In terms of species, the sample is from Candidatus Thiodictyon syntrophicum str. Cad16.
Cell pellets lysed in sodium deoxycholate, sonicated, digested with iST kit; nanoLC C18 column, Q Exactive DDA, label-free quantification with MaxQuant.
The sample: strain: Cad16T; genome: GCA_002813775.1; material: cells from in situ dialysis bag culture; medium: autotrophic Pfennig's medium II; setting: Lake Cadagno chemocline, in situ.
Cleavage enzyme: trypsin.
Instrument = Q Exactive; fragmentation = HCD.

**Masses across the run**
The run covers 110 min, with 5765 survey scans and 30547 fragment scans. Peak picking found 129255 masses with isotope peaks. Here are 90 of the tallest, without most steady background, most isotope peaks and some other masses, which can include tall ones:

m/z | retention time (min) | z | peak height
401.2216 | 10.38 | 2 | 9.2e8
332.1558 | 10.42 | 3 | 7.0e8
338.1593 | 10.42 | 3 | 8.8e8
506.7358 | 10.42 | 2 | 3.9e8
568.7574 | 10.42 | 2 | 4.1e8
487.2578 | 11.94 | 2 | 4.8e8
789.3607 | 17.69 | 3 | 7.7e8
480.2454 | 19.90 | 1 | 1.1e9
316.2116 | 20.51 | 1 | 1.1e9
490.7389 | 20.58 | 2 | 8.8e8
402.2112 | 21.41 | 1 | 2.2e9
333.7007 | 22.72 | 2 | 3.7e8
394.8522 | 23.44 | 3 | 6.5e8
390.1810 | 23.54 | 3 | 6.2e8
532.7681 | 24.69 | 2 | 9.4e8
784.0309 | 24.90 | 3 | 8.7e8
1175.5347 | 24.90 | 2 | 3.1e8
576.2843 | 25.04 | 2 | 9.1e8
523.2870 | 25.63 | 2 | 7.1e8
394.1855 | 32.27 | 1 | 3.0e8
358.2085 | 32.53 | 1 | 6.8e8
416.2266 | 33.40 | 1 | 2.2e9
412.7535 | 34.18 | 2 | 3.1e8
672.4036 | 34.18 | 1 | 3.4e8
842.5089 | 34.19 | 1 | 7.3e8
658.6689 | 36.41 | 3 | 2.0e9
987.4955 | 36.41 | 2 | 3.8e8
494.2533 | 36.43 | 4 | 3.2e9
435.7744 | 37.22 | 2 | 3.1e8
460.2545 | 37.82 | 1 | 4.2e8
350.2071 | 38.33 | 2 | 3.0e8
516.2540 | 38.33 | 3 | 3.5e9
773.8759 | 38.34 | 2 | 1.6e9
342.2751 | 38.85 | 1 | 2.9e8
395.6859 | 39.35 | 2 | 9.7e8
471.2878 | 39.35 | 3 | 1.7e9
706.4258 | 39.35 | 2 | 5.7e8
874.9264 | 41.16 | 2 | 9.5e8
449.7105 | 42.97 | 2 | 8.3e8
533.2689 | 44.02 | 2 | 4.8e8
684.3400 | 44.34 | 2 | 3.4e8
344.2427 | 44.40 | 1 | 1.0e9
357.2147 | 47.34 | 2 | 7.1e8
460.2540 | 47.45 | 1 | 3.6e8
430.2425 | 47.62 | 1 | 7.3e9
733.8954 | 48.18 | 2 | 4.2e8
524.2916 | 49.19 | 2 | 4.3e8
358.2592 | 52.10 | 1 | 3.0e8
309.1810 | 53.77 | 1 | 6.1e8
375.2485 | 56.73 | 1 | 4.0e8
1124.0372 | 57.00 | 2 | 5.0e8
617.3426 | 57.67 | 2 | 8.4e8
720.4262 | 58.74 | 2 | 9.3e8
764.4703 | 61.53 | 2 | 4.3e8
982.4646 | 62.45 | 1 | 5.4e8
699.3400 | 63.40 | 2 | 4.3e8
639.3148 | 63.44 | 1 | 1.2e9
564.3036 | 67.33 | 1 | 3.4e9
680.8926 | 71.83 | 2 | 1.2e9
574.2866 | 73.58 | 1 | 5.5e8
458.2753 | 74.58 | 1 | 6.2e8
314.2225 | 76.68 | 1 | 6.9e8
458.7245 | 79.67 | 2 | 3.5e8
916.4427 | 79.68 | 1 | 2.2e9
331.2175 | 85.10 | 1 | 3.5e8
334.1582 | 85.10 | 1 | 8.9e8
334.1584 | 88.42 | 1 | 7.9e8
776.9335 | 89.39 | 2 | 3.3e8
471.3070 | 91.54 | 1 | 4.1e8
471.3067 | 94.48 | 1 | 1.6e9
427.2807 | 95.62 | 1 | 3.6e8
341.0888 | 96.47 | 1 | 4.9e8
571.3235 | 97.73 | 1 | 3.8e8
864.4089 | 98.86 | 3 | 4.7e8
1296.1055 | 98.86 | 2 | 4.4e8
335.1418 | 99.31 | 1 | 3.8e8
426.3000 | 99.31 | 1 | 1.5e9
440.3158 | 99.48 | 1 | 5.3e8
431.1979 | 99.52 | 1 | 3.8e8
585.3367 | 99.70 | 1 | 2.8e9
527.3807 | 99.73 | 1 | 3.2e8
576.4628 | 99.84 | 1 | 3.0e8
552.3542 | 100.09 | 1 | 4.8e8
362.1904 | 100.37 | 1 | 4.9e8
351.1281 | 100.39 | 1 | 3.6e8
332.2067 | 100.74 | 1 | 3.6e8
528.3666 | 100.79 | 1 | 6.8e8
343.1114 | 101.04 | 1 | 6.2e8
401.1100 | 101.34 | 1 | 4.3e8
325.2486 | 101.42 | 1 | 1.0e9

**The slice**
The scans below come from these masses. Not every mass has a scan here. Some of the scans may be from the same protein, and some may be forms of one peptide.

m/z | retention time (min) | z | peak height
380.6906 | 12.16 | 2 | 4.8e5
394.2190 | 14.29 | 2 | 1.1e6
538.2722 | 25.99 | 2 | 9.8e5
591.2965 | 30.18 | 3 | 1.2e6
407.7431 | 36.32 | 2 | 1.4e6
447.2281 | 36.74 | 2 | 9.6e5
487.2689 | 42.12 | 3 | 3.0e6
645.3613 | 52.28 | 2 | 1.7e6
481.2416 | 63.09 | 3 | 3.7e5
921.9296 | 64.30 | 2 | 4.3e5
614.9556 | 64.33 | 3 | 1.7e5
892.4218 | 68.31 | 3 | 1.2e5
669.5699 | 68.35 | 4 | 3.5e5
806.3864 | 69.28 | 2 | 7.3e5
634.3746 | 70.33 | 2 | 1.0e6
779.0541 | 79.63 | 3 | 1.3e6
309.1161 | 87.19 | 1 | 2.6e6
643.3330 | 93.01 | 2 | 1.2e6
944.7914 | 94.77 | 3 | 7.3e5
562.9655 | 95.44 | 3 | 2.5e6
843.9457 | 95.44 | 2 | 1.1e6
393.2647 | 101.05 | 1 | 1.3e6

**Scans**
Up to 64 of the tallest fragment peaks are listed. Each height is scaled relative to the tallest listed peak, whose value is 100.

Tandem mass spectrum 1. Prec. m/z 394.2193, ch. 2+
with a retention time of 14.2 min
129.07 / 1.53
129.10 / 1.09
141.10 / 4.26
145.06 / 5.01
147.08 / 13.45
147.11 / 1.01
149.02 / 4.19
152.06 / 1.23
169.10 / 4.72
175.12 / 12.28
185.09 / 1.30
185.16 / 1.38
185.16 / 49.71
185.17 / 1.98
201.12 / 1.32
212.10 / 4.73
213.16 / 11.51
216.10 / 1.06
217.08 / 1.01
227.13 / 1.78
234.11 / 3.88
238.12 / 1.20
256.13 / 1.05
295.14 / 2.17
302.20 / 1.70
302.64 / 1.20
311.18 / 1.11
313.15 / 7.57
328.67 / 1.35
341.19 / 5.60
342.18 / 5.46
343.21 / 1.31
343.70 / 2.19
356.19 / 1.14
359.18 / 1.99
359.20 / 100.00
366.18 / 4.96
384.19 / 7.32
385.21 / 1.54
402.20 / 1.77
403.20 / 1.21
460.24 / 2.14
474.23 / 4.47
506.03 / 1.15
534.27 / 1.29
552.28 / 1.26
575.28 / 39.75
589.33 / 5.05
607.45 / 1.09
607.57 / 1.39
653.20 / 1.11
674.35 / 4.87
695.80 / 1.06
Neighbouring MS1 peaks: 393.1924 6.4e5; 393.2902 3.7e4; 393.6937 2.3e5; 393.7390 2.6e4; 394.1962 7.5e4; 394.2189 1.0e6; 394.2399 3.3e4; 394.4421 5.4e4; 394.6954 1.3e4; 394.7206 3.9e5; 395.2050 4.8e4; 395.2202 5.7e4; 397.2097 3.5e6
Peptide matches: {"LVTDPSR": 0.99}
Ion assignments:
m/z 175.12: y1
m/z 185.09: internal-PS
m/z 185.16: a2
m/z 201.12: internal-VT
m/z 213.16: b2
m/z 217.08: internal-TD
m/z 328.67: y6-H2O(2+)
m/z 341.19: y3-H2O
m/z 342.18: y3-NH3
m/z 359.20: y3
m/z 385.21: prec-H2O(2+)
m/z 474.23: y4
m/z 575.28: y5
m/z 674.35: y6

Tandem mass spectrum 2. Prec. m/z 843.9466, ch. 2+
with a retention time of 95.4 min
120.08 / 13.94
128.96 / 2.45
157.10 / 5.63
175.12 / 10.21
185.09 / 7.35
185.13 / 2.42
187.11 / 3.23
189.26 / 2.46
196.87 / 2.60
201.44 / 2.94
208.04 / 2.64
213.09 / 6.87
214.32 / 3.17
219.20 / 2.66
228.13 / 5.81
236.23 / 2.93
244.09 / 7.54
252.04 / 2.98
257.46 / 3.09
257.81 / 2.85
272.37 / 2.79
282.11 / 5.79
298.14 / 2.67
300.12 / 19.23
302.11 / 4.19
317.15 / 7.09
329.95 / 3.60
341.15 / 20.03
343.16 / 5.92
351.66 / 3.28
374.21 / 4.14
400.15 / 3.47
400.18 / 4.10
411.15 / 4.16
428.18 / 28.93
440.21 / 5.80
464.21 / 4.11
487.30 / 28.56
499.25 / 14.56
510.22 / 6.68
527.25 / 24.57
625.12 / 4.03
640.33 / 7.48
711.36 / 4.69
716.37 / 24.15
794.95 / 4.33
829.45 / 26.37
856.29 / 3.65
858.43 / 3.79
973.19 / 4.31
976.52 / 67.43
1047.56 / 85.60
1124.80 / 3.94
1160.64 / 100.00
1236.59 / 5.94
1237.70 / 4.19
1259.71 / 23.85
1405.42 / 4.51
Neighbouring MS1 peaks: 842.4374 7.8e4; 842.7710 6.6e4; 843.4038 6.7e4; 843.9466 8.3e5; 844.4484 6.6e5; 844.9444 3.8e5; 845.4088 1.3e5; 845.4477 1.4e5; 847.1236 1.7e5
Peptide matches: {"SPDQVLAFLNDLAQR": 0.99}
Ion assignments:
m/z 120.08: imm. F
m/z 157.10: a2
m/z 175.12: y1
m/z 185.09: b2
m/z 185.13: internal-LA
m/z 213.09: internal-PD
m/z 228.13: internal-QV
m/z 244.09: internal-DQ
m/z 282.11: b3-H2O
m/z 300.12: b3
m/z 341.15: internal-PDQ
m/z 343.16: internal-DQV
m/z 374.21: y3
m/z 400.18: a4
m/z 411.15: b4-NH3
m/z 428.18: b4
m/z 440.21: internal-PDQV
m/z 487.30: y4
m/z 499.25: a5
m/z 510.22: b5-NH3
m/z 527.25: b5
m/z 640.33: b6
m/z 711.36: b7
m/z 716.37: y6
m/z 829.45: y7
m/z 858.43: b8
m/z 976.52: y8
m/z 1047.56: y9
m/z 1160.64: y10
m/z 1259.71: y11

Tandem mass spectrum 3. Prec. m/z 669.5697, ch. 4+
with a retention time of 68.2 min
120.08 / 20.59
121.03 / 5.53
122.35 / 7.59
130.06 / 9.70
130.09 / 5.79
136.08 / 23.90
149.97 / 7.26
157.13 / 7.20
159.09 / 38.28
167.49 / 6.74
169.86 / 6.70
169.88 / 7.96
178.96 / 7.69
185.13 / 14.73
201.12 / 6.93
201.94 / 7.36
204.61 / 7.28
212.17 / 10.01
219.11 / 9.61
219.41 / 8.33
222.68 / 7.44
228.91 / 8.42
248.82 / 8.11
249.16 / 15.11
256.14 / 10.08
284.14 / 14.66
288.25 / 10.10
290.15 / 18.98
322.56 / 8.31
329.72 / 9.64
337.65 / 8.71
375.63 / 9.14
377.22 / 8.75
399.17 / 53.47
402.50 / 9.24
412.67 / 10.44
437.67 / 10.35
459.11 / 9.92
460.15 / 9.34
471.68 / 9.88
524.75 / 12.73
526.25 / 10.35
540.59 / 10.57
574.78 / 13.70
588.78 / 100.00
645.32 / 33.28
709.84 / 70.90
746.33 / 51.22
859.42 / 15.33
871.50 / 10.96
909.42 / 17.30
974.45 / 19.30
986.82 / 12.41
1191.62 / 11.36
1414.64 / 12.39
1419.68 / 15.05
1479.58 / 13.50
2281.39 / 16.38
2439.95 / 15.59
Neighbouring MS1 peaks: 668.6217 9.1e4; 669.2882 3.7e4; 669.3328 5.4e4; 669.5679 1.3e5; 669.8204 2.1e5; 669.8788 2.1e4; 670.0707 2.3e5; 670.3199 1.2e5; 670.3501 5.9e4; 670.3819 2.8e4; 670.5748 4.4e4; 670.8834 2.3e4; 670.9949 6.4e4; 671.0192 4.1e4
Peptide matches: {"AFALEHHGQGQLEPWDLGYYSEK": 0.90}
Ion assignments:
m/z 120.08: imm. F
m/z 130.09: y1-NH3
m/z 136.08: imm. Y
m/z 157.13: internal-AL-CO
m/z 159.09: imm. W
m/z 185.13: internal-AL
m/z 219.11: b2
m/z 256.14: internal-PW-CO
m/z 284.14: internal-PW
m/z 290.15: b3
m/z 399.17: internal-PWD
m/z 524.75: b10(2+)
m/z 526.25: y4
m/z 588.78: b11(2+)
m/z 645.32: b12(2+)
m/z 709.84: b13(2+)
m/z 746.33: y6
m/z 859.42: y7
m/z 974.45: y8

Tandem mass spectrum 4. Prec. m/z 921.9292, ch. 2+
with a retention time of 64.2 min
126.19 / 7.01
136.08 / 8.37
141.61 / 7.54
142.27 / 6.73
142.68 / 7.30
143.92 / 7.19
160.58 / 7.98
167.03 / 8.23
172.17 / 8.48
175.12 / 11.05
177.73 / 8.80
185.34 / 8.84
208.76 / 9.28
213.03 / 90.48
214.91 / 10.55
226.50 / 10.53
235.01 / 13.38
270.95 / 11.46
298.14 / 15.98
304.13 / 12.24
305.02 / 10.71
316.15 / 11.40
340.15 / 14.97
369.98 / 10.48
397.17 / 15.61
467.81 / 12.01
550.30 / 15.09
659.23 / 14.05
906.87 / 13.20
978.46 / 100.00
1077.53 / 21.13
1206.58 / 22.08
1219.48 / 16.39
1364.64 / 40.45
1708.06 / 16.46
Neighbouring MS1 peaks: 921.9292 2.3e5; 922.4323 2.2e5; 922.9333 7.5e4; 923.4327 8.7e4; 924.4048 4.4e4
Peptide matches: {"LSDYGTEVGQNEDLFR": 0.90}
Ion assignments:
m/z 136.08: imm. Y
m/z 175.12: y1
m/z 298.14: b3-H2O
m/z 316.15: b3
m/z 550.30: y4
m/z 978.46: y8
m/z 1077.53: y9
m/z 1206.58: y10
m/z 1364.64: y12

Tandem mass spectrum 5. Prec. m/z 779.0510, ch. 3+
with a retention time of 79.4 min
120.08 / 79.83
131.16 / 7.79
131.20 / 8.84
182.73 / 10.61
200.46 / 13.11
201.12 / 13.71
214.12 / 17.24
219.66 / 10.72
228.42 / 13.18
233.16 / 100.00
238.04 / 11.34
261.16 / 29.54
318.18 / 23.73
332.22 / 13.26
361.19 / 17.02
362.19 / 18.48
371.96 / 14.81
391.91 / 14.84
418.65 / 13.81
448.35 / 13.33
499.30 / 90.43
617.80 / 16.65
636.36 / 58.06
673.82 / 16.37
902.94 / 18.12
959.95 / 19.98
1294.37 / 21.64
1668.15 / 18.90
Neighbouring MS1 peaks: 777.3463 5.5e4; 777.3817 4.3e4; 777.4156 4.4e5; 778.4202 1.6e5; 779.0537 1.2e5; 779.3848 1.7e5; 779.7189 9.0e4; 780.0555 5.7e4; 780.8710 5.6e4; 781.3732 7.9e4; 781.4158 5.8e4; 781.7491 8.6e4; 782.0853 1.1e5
Peptide matches: {"LFGVDIEEAQGFETYHPQVR": 0.90}
Ion assignments:
m/z 120.08: imm. F
m/z 233.16: a2
m/z 261.16: b2
m/z 318.18: b3
m/z 499.30: y4
m/z 636.36: y5
m/z 959.95: y16(2+)

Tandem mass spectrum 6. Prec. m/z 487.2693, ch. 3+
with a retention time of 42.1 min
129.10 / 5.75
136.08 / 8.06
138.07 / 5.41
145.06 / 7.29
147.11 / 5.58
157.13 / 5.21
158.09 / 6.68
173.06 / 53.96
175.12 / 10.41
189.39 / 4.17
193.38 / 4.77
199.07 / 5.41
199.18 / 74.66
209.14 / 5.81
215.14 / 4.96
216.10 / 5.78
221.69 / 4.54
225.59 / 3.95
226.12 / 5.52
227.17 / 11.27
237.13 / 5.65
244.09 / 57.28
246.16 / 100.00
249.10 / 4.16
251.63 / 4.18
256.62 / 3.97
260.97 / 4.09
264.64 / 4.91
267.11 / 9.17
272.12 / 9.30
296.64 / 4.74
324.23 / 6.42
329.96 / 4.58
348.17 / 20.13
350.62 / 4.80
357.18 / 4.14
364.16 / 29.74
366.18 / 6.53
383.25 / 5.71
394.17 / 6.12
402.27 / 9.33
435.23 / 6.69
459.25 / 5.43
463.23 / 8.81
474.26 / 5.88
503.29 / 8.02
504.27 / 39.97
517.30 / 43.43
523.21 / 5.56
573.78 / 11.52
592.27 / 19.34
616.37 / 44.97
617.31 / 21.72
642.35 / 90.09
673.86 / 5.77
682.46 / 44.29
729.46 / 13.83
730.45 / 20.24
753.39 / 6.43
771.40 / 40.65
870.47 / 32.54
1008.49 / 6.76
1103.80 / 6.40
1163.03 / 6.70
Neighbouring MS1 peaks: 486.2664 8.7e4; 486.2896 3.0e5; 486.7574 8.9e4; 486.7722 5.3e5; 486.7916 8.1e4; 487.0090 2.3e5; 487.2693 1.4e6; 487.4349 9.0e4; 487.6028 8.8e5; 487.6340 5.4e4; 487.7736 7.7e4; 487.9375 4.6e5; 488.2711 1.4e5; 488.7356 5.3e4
Peptide matches: {"ILPEHVEPALDAR": 0.99}
Ion assignments:
m/z 158.09: y1-NH3
m/z 175.12: y1
m/z 199.18: a2
m/z 209.14: internal-HV-CO
m/z 227.17: b2
m/z 237.13: internal-HV
m/z 246.16: y2
m/z 249.10: internal-EH-H2O
m/z 264.64: y5-NH3(2+)
m/z 267.11: internal-EH
m/z 324.23: b3
m/z 348.17: internal-EHV-H2O
m/z 364.16: internal-PEH
m/z 366.18: internal-EHV
m/z 463.23: internal-PEHV
m/z 474.26: y4
m/z 504.27: y9(2+)
m/z 592.27: internal-PEHVE
m/z 617.31: y11(2+)
m/z 642.35: y6
m/z 673.86: y12(2+)
m/z 753.39: y7-H2O
m/z 771.40: y7
m/z 870.47: y8

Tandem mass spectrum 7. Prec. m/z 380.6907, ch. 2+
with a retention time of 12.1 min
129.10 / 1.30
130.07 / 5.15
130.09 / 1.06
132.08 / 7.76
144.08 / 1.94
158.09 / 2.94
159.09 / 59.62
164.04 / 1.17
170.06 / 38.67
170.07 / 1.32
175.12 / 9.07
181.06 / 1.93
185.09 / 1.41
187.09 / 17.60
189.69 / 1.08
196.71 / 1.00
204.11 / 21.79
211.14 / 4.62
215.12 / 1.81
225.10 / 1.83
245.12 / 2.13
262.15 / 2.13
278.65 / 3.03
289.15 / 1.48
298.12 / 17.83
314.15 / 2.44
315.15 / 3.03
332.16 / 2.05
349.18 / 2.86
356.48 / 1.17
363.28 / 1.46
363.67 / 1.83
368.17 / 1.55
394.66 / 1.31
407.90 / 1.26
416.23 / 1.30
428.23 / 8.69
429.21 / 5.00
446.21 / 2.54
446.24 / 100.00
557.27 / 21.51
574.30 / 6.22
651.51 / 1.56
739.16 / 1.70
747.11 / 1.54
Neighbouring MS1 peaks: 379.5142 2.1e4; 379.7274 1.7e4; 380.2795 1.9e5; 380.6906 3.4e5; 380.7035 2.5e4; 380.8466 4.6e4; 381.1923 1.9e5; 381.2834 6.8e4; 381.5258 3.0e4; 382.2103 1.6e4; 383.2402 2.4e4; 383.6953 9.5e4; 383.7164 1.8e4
Peptide matches: unknown

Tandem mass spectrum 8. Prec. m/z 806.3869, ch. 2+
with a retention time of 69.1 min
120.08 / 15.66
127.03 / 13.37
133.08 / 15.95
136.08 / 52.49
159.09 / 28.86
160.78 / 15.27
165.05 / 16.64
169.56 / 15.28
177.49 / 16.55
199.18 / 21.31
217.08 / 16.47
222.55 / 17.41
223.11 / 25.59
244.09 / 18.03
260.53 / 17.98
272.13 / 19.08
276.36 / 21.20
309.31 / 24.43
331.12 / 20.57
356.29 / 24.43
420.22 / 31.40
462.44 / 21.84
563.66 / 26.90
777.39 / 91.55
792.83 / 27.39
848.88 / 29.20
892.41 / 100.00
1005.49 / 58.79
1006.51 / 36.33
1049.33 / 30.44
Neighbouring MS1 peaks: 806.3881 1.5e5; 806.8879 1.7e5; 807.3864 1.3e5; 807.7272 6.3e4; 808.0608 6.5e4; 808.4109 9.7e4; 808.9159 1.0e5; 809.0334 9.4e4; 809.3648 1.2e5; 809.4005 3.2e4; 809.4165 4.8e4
Peptide matches: {"YSENLLDATNAWSK": 0.90}
Ion assignments:
m/z 136.08: imm. Y
m/z 159.09: imm. W
m/z 217.08: internal-SE
m/z 223.11: a2
m/z 244.09: internal-EN
m/z 331.12: internal-SEN
m/z 420.22: y3
m/z 777.39: y7
m/z 892.41: y8
m/z 1005.49: y9

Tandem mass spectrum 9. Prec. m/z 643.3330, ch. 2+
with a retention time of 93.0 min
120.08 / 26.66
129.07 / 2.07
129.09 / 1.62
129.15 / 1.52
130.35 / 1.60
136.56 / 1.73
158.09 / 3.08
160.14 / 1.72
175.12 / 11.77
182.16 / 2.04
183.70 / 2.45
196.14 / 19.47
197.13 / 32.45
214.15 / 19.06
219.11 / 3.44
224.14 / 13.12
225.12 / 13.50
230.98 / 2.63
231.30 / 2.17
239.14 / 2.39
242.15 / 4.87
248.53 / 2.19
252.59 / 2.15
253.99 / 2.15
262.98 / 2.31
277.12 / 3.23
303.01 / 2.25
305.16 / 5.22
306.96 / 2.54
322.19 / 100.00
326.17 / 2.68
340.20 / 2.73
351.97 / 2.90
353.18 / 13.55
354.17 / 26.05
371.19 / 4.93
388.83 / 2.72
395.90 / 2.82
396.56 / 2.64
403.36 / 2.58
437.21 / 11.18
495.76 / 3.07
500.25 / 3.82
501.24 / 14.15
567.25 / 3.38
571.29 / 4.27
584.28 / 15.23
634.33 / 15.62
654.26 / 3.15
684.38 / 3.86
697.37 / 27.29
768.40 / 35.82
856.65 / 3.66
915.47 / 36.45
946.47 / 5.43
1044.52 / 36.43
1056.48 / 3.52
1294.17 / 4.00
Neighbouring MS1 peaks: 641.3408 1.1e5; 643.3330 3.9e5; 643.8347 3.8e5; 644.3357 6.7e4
Peptide matches: {"QLEFALFDFR": 0.99}
Ion assignments:
m/z 120.08: imm. F
m/z 158.09: y1-NH3
m/z 175.12: y1
m/z 214.15: a2
m/z 219.11: internal-FA
m/z 224.14: b2-H2O
m/z 225.12: b2-NH3
m/z 242.15: b2
m/z 277.12: internal-EF
m/z 305.16: y2-NH3
m/z 322.19: y2
m/z 353.18: b3-H2O
m/z 354.17: b3-NH3
m/z 371.19: b3
m/z 437.21: y3
m/z 500.25: b4-H2O
m/z 501.24: b4-NH3
m/z 567.25: y4-NH3
m/z 571.29: b5-H2O
m/z 584.28: y4
m/z 634.33: prec-H2O(2+)
m/z 684.38: b6-H2O
m/z 697.37: y5
m/z 768.40: y6
m/z 915.47: y7
m/z 946.47: b8-H2O
m/z 1044.52: y8

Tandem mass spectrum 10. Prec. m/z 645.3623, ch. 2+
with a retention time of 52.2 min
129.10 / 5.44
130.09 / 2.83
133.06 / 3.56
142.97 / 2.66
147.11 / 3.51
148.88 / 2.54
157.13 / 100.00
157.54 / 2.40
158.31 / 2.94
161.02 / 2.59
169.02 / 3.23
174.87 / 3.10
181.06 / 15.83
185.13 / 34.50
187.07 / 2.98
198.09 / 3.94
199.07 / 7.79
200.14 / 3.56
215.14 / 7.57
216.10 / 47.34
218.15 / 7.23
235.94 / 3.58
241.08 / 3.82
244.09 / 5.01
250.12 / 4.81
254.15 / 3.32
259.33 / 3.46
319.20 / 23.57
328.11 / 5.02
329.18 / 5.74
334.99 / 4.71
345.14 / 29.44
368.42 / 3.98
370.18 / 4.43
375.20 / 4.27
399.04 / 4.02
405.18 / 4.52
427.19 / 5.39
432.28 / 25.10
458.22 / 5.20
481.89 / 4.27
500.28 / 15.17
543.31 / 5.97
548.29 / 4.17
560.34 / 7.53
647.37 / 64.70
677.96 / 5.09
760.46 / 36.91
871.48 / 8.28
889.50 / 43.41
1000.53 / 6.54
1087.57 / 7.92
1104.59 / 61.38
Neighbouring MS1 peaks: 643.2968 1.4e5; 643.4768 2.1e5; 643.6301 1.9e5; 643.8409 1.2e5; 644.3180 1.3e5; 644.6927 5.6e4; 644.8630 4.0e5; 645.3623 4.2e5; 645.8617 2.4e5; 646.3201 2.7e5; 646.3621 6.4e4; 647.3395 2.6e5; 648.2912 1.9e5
Peptide matches: {"AISQELSQLTAK selected as M+1": 0.99}
Ion assignments:
m/z 129.10: y1-H2O
m/z 130.09: y1-NH3
m/z 147.11: y1
m/z 157.13: a2
m/z 185.13: b2
m/z 198.09: internal-SQ-H2O
m/z 200.14: y2-H2O
m/z 215.14: internal-LT
m/z 216.10: internal-SQ
m/z 218.15: y2
m/z 254.15: b3-H2O
m/z 319.20: y3
m/z 329.18: internal-ISQ
m/z 345.14: internal-SQE
m/z 432.28: y4
m/z 458.22: internal-ISQE
m/z 500.28: y9-H2O(2+)
m/z 543.31: y5-NH3
m/z 560.34: y5
m/z 647.37: y6
m/z 760.46: y7
m/z 871.48: y8-H2O
m/z 889.50: y8
m/z 1000.53: y9-NH3
m/z 1087.57: y10-NH3
m/z 1104.59: y10

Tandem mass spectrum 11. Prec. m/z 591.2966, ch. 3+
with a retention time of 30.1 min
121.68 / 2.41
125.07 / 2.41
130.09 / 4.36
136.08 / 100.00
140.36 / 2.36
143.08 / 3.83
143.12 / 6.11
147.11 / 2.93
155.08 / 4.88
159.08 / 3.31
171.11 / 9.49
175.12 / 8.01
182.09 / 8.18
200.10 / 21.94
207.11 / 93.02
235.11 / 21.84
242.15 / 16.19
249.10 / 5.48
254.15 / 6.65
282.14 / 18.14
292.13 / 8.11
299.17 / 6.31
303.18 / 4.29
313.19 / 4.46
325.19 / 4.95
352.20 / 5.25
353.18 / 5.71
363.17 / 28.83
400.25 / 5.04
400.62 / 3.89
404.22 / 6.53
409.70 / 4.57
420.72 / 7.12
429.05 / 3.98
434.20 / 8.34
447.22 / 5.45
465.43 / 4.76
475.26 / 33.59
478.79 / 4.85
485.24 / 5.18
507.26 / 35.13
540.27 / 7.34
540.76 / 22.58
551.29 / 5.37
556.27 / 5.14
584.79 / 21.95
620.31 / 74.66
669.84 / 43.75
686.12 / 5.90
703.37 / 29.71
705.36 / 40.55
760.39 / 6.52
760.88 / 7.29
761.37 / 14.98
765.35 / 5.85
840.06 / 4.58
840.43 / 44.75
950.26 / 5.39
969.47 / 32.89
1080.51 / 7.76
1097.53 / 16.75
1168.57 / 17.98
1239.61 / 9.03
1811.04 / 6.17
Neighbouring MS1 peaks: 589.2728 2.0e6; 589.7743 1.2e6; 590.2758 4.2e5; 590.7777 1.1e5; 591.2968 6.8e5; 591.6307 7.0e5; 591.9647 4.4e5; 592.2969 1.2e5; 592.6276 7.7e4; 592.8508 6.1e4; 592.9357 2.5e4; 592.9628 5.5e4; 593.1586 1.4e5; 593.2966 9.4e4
Peptide matches: {"AYQAVAAQEHLDATQR": 0.99}
Ion assignments:
m/z 136.08: imm. Y
m/z 143.08: internal-AA
m/z 143.12: internal-AV-CO
m/z 171.11: internal-AV
m/z 175.12: y1
m/z 200.10: internal-QA
m/z 207.11: a2
m/z 235.11: b2
m/z 242.15: internal-AVA
m/z 292.13: internal-YQ
m/z 299.17: internal-QAV
m/z 303.18: y2
m/z 313.19: internal-AVAA
m/z 363.17: b3
m/z 404.22: y3
m/z 420.72: y7(2+)
m/z 434.20: b4
m/z 475.26: y4
m/z 485.24: y8(2+)
m/z 540.27: y9-H2O(2+)
m/z 540.76: y9-NH3(2+)
m/z 584.79: y10(2+)
m/z 620.31: y11(2+)
m/z 669.84: y12(2+)
m/z 703.37: y6
m/z 705.36: y13(2+)
m/z 760.39: y14-H2O(2+)
m/z 760.88: y14-NH3(2+)
m/z 840.43: y7
m/z 969.47: y8
m/z 1080.51: y9-NH3
m/z 1097.53: y9
m/z 1168.57: y10
m/z 1239.61: y11

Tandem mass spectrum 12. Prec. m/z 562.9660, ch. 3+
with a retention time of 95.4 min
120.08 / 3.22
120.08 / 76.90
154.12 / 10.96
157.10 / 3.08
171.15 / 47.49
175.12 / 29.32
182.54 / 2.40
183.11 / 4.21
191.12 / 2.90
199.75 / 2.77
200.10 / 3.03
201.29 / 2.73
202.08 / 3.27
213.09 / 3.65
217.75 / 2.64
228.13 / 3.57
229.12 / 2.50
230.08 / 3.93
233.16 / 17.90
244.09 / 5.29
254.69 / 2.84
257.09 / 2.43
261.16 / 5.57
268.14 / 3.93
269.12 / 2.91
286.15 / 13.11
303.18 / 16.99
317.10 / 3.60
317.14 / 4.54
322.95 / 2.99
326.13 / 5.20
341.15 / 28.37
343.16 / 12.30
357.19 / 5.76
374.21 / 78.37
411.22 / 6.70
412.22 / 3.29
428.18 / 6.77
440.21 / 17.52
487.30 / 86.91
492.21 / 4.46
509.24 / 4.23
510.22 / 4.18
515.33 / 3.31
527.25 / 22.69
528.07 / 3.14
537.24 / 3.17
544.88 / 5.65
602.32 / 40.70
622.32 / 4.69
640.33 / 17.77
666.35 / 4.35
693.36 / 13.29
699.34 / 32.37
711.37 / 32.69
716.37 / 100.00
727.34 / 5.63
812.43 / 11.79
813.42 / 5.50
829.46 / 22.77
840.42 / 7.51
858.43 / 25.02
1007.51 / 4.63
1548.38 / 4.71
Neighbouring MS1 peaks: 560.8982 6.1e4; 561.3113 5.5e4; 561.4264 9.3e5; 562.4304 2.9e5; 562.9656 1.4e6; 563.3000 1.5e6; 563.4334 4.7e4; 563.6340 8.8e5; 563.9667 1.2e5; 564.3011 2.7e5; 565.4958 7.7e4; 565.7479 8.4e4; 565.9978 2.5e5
Same neutral mass as scan 2, in a different charge state and at about the same time. Shared peaks include that scan's b6, b7, b8, y1, y3, y4, y6 and y7.
Peptide matches: {"SPDQVLAFLNDLAQR": 0.99}
Ion assignments:
m/z 120.08: imm. F
m/z 157.10: a2
m/z 175.12: y1
m/z 200.10: internal-AQ
m/z 202.08: internal-ND-CO
m/z 213.09: internal-PD
m/z 228.13: internal-QV
m/z 229.12: internal-DL
m/z 230.08: internal-ND
m/z 233.16: internal-FL-CO
m/z 244.09: internal-DQ
m/z 261.16: internal-FL
m/z 286.15: y2-NH3
m/z 303.18: y2
m/z 341.15: internal-PDQ
m/z 343.16: internal-DQV
m/z 357.19: y3-NH3
m/z 374.21: y3
m/z 428.18: b4
m/z 440.21: internal-PDQV
m/z 487.30: y4
m/z 509.24: b5-H2O
m/z 510.22: b5-NH3
m/z 527.25: b5
m/z 602.32: y5
m/z 622.32: b6-H2O
m/z 640.33: b6
m/z 693.36: b7-H2O
m/z 699.34: y6-NH3
m/z 711.37: b7
m/z 716.37: y6
m/z 812.43: y7-NH3
m/z 829.46: y7
m/z 840.42: b8-H2O
m/z 858.43: b8

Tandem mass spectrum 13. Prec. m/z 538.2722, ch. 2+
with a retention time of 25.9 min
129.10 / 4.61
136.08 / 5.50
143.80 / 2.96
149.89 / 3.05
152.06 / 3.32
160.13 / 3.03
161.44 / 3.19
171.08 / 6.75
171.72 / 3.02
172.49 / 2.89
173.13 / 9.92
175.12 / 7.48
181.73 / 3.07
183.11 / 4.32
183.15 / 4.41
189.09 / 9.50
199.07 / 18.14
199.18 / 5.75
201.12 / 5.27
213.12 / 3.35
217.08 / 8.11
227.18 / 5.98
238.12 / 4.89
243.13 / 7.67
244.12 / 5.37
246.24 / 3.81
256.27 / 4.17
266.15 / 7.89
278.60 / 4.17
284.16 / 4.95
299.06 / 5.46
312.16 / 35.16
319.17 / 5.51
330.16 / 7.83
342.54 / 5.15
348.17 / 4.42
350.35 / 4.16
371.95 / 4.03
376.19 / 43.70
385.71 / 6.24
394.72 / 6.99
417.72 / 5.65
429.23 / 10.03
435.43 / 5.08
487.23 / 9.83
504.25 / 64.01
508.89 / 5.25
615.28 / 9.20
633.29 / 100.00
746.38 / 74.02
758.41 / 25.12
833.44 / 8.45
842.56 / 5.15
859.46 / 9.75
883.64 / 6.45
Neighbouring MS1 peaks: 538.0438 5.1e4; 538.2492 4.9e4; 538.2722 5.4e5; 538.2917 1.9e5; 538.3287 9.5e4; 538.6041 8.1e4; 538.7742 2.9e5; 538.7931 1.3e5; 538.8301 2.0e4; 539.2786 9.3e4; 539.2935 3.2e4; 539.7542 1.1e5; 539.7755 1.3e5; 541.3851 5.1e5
Peptide matches: {"ESILEQGGSR": 0.99}
Ion assignments:
m/z 173.13: internal-SI-CO
m/z 175.12: y1
m/z 183.11: internal-SI-H2O
m/z 189.09: a2
m/z 199.07: b2-H2O
m/z 199.18: internal-IL-CO
m/z 201.12: internal-SI
m/z 217.08: b2
m/z 227.18: internal-IL
m/z 243.13: internal-LE
m/z 244.12: y5-NH3(2+)
m/z 312.16: b3-H2O
m/z 319.17: y3
m/z 330.16: b3
m/z 376.19: y4
m/z 487.23: y5-NH3
m/z 504.25: y5
m/z 615.28: y6-H2O
m/z 633.29: y6
m/z 746.38: y7
m/z 859.46: y8

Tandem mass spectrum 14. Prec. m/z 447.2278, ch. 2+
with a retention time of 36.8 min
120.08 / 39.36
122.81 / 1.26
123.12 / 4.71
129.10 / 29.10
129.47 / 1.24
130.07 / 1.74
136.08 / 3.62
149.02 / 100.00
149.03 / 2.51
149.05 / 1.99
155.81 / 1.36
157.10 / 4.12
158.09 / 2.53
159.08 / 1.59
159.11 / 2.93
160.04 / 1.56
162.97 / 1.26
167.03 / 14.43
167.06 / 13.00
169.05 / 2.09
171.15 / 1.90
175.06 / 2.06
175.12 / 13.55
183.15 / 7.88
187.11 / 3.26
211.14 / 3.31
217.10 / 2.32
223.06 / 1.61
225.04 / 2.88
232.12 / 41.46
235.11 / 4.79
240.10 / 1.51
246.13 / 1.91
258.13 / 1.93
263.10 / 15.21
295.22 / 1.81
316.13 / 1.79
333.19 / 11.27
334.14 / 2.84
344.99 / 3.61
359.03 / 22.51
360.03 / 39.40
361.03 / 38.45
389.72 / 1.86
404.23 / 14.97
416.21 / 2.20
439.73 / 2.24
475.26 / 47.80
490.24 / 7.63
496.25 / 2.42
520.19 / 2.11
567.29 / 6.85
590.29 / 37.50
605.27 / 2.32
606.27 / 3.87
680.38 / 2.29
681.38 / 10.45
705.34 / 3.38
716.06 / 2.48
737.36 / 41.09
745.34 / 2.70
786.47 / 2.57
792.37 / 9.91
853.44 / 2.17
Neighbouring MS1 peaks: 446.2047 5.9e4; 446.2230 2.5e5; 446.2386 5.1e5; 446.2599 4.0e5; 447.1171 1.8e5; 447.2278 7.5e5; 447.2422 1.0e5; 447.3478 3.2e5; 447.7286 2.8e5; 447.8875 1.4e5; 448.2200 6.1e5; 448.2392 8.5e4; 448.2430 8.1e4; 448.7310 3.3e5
Peptide matches: {"GVFDAATGR": 0.99}
Ion assignments:
m/z 120.08: imm. F
m/z 129.10: a2
m/z 157.10: b2
m/z 158.09: y1-NH3
m/z 175.12: y1
m/z 333.19: y3
m/z 334.14: internal-FDA
m/z 404.23: y4
m/z 475.26: y5
m/z 590.29: y6
m/z 737.36: y7

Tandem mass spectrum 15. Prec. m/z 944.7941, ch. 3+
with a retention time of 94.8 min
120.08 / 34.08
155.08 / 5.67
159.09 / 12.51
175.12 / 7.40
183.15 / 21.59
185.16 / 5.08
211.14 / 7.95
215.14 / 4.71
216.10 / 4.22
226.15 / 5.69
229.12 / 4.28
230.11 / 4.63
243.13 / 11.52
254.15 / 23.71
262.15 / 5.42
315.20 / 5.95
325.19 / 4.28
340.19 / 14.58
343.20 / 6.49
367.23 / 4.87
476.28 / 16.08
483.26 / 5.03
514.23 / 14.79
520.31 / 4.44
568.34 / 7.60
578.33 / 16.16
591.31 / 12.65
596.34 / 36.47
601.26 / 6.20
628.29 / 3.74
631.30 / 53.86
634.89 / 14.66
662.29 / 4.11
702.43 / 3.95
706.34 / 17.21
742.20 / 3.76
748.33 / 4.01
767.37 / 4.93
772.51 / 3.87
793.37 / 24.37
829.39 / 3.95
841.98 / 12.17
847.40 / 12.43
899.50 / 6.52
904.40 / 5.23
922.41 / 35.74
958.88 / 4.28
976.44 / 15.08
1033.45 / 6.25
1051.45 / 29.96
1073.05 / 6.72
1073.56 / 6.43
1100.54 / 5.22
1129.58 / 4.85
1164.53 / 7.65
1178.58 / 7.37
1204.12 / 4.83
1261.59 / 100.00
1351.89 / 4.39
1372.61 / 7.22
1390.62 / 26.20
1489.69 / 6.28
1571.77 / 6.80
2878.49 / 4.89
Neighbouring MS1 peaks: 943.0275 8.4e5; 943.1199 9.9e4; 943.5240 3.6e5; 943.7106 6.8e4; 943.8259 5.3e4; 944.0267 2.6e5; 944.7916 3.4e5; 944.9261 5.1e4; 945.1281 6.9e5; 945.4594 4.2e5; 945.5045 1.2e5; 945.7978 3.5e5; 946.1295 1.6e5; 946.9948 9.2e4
Peptide matches: {"LTGAPGVPTWESFVEPLEESDDTLSR": 0.99}
Ion assignments:
m/z 120.08: imm. F
m/z 155.08: internal-PG
m/z 159.09: imm. W
m/z 175.12: y1
m/z 183.15: internal-PL-CO
m/z 211.14: internal-PL
m/z 215.14: b2
m/z 229.12: internal-VE
m/z 230.11: internal-TGA
m/z 243.13: internal-LE
m/z 254.15: b3-H2O
m/z 262.15: y2
m/z 315.20: a4
m/z 325.19: b4-H2O
m/z 340.19: internal-EPL
m/z 343.20: b4
m/z 476.28: y4
m/z 514.23: internal-PTWE
m/z 568.34: a7
m/z 578.33: b7-H2O
m/z 591.31: y5
m/z 596.34: b7
m/z 601.26: internal-PTWES
m/z 631.30: y11(2+)
m/z 706.34: y6
m/z 748.33: internal-PTWESF
m/z 793.37: y7
m/z 904.40: y8-H2O
m/z 922.41: y8
m/z 1033.45: y9-H2O
m/z 1051.45: y9
m/z 1164.53: y10
m/z 1178.58: b12-H2O
m/z 1261.59: y11
m/z 1372.61: y12-H2O
m/z 1390.62: y12
m/z 1489.69: y13
m/z 1571.77: b15

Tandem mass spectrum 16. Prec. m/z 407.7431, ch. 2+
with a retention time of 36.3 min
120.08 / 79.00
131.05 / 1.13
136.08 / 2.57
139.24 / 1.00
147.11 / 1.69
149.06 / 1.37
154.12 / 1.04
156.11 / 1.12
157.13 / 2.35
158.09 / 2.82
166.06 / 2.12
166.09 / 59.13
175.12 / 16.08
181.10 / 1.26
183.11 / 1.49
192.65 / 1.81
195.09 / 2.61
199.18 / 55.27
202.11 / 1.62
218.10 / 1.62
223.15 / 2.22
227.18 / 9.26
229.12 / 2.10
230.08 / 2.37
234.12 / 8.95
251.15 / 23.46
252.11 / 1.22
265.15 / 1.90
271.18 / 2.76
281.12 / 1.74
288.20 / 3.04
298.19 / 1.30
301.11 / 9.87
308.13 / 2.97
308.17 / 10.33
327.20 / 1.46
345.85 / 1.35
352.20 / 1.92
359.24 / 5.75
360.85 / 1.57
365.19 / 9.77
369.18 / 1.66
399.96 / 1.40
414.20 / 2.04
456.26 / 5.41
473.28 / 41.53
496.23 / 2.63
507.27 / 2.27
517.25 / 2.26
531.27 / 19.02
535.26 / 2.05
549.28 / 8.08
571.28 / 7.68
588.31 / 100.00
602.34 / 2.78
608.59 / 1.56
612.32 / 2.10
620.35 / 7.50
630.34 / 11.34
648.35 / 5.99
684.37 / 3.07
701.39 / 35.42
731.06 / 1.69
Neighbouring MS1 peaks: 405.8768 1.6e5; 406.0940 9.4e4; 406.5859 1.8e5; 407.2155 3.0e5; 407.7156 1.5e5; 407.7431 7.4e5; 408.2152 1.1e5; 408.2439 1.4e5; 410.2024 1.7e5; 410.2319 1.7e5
Peptide matches: {"LLDNALR": 0.99}
Ion assignments:
m/z 158.09: y1-NH3
m/z 175.12: y1
m/z 199.18: a2
m/z 227.18: b2
m/z 229.12: internal-LD
m/z 230.08: internal-DN
m/z 271.18: y2-NH3
m/z 288.20: y2
m/z 301.11: internal-DNA
m/z 359.24: y3
m/z 414.20: internal-LDNA
m/z 456.26: y4-NH3
m/z 473.28: y4
m/z 571.28: y5-NH3
m/z 588.31: y5
m/z 684.37: y6-NH3
m/z 701.39: y6

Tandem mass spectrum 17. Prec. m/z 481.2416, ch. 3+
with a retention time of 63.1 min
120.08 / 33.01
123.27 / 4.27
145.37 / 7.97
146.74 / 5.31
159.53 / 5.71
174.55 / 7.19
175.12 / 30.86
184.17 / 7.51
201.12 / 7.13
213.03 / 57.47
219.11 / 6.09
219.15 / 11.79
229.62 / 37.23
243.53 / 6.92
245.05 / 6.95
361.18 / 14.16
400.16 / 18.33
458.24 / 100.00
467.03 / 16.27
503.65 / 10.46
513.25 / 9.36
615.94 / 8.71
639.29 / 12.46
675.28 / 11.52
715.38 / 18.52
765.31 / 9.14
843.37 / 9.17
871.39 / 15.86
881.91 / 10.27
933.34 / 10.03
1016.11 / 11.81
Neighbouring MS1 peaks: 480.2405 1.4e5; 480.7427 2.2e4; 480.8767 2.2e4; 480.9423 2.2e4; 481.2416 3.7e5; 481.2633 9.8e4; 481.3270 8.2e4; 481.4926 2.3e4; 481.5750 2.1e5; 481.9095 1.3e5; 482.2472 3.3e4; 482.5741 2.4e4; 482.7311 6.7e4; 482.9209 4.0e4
Peptide matches: {"DFHLSGVDLPADR": 0.99}
Ion assignments:
m/z 120.08: imm. F
m/z 175.12: y1
m/z 201.12: internal-LS
m/z 229.62: y4(2+)
m/z 361.18: y3
m/z 400.16: b3
m/z 458.24: y4
m/z 513.25: b4
m/z 639.29: b6-H2O
m/z 871.39: b8

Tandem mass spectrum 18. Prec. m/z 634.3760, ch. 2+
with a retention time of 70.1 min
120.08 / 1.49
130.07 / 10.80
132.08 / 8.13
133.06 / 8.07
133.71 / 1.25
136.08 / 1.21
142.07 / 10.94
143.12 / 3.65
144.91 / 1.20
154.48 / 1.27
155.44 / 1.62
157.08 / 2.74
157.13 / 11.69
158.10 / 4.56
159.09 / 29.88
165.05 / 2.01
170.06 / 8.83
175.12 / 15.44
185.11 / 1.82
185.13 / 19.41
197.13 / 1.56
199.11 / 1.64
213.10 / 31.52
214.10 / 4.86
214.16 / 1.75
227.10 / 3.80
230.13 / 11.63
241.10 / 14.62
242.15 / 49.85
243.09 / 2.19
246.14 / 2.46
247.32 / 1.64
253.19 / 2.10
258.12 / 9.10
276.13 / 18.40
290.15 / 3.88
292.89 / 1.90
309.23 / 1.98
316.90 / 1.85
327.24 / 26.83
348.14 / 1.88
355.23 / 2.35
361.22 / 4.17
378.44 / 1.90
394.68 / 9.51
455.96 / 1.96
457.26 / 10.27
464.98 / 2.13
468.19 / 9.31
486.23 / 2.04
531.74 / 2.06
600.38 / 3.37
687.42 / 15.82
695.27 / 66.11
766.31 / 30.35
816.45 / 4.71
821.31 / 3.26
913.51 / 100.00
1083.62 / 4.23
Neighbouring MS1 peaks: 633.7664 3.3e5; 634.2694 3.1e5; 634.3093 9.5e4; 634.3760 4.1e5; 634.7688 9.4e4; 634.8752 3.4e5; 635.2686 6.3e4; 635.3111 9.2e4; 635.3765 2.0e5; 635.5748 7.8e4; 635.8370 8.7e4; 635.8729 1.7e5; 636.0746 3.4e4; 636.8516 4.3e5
Peptide matches: {"LAGLPESALGLAR": 0.90}
Ion assignments:
m/z 157.13: a2
m/z 175.12: y1
m/z 185.13: b2
m/z 214.16: a3
m/z 242.15: b3
m/z 327.24: a4
m/z 355.23: b4
m/z 457.26: y9(2+)
m/z 600.38: y6
m/z 687.42: y7
m/z 816.45: y8
m/z 913.51: y9
m/z 1083.62: y11

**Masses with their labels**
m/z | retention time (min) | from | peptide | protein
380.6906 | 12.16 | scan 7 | not assigned | -
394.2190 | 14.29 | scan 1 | LVTDPSR | oligopeptidase A (A0A2K8U7T9)
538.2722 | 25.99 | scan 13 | ESILEQGGSR | oligopeptidase A (A0A2K8U7T9)
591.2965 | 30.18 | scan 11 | AYQAVAAQEHLDATQR | oligopeptidase A (A0A2K8U7T9)
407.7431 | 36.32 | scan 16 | LLDNALR | oligopeptidase A (A0A2K8U7T9)
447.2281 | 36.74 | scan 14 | GVFDAATGR | oligopeptidase A (A0A2K8U7T9)
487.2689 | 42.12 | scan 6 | ILPEHVEPALDAR | oligopeptidase A (A0A2K8U7T9)
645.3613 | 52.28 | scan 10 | AISQELSQLTAK selected as M+1 | oligopeptidase A (A0A2K8U7T9)
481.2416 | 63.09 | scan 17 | DFHLSGVDLPADR | oligopeptidase A (A0A2K8U7T9)
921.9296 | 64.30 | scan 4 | LSDYGTEVGQNEDLFR | oligopeptidase A (A0A2K8U7T9)
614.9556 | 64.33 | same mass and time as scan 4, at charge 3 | LSDYGTEVGQNEDLFR | oligopeptidase A (A0A2K8U7T9)
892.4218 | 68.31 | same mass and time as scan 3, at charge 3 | AFALEHHGQGQLEPWDLGYYSEK | oligopeptidase A (A0A2K8U7T9)
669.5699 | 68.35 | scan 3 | AFALEHHGQGQLEPWDLGYYSEK | oligopeptidase A (A0A2K8U7T9)
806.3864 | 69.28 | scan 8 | YSENLLDATNAWSK | oligopeptidase A (A0A2K8U7T9)
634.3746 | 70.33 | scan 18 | LAGLPESALGLAR | oligopeptidase A (A0A2K8U7T9)
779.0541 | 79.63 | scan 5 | LFGVDIEEAQGFETYHPQVR | oligopeptidase A (A0A2K8U7T9)
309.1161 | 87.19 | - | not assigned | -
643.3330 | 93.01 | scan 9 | QLEFALFDFR | oligopeptidase A (A0A2K8U7T9)
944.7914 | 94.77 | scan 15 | LTGAPGVPTWESFVEPLEESDDTLSR | oligopeptidase A (A0A2K8U7T9)
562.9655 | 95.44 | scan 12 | SPDQVLAFLNDLAQR | oligopeptidase A (A0A2K8U7T9)
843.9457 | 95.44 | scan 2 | SPDQVLAFLNDLAQR | oligopeptidase A (A0A2K8U7T9)
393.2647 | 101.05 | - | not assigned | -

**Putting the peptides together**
- Scans 1, 2, 3, 4, 5, 6, 8, 9, 10, 11, 12, 13, 14, 15, 16, 17 and 18: 16 peptides of oligopeptidase A (THSYN_11230, A0A2K8U7T9, Candidatus Thiodictyon). These scans cover residues 17-29, 40-65, 93-124, 126-145, 151-196, 287-301, 315-337, 370-389, 548-557, 629-637 and 641-650 of its 677 residues.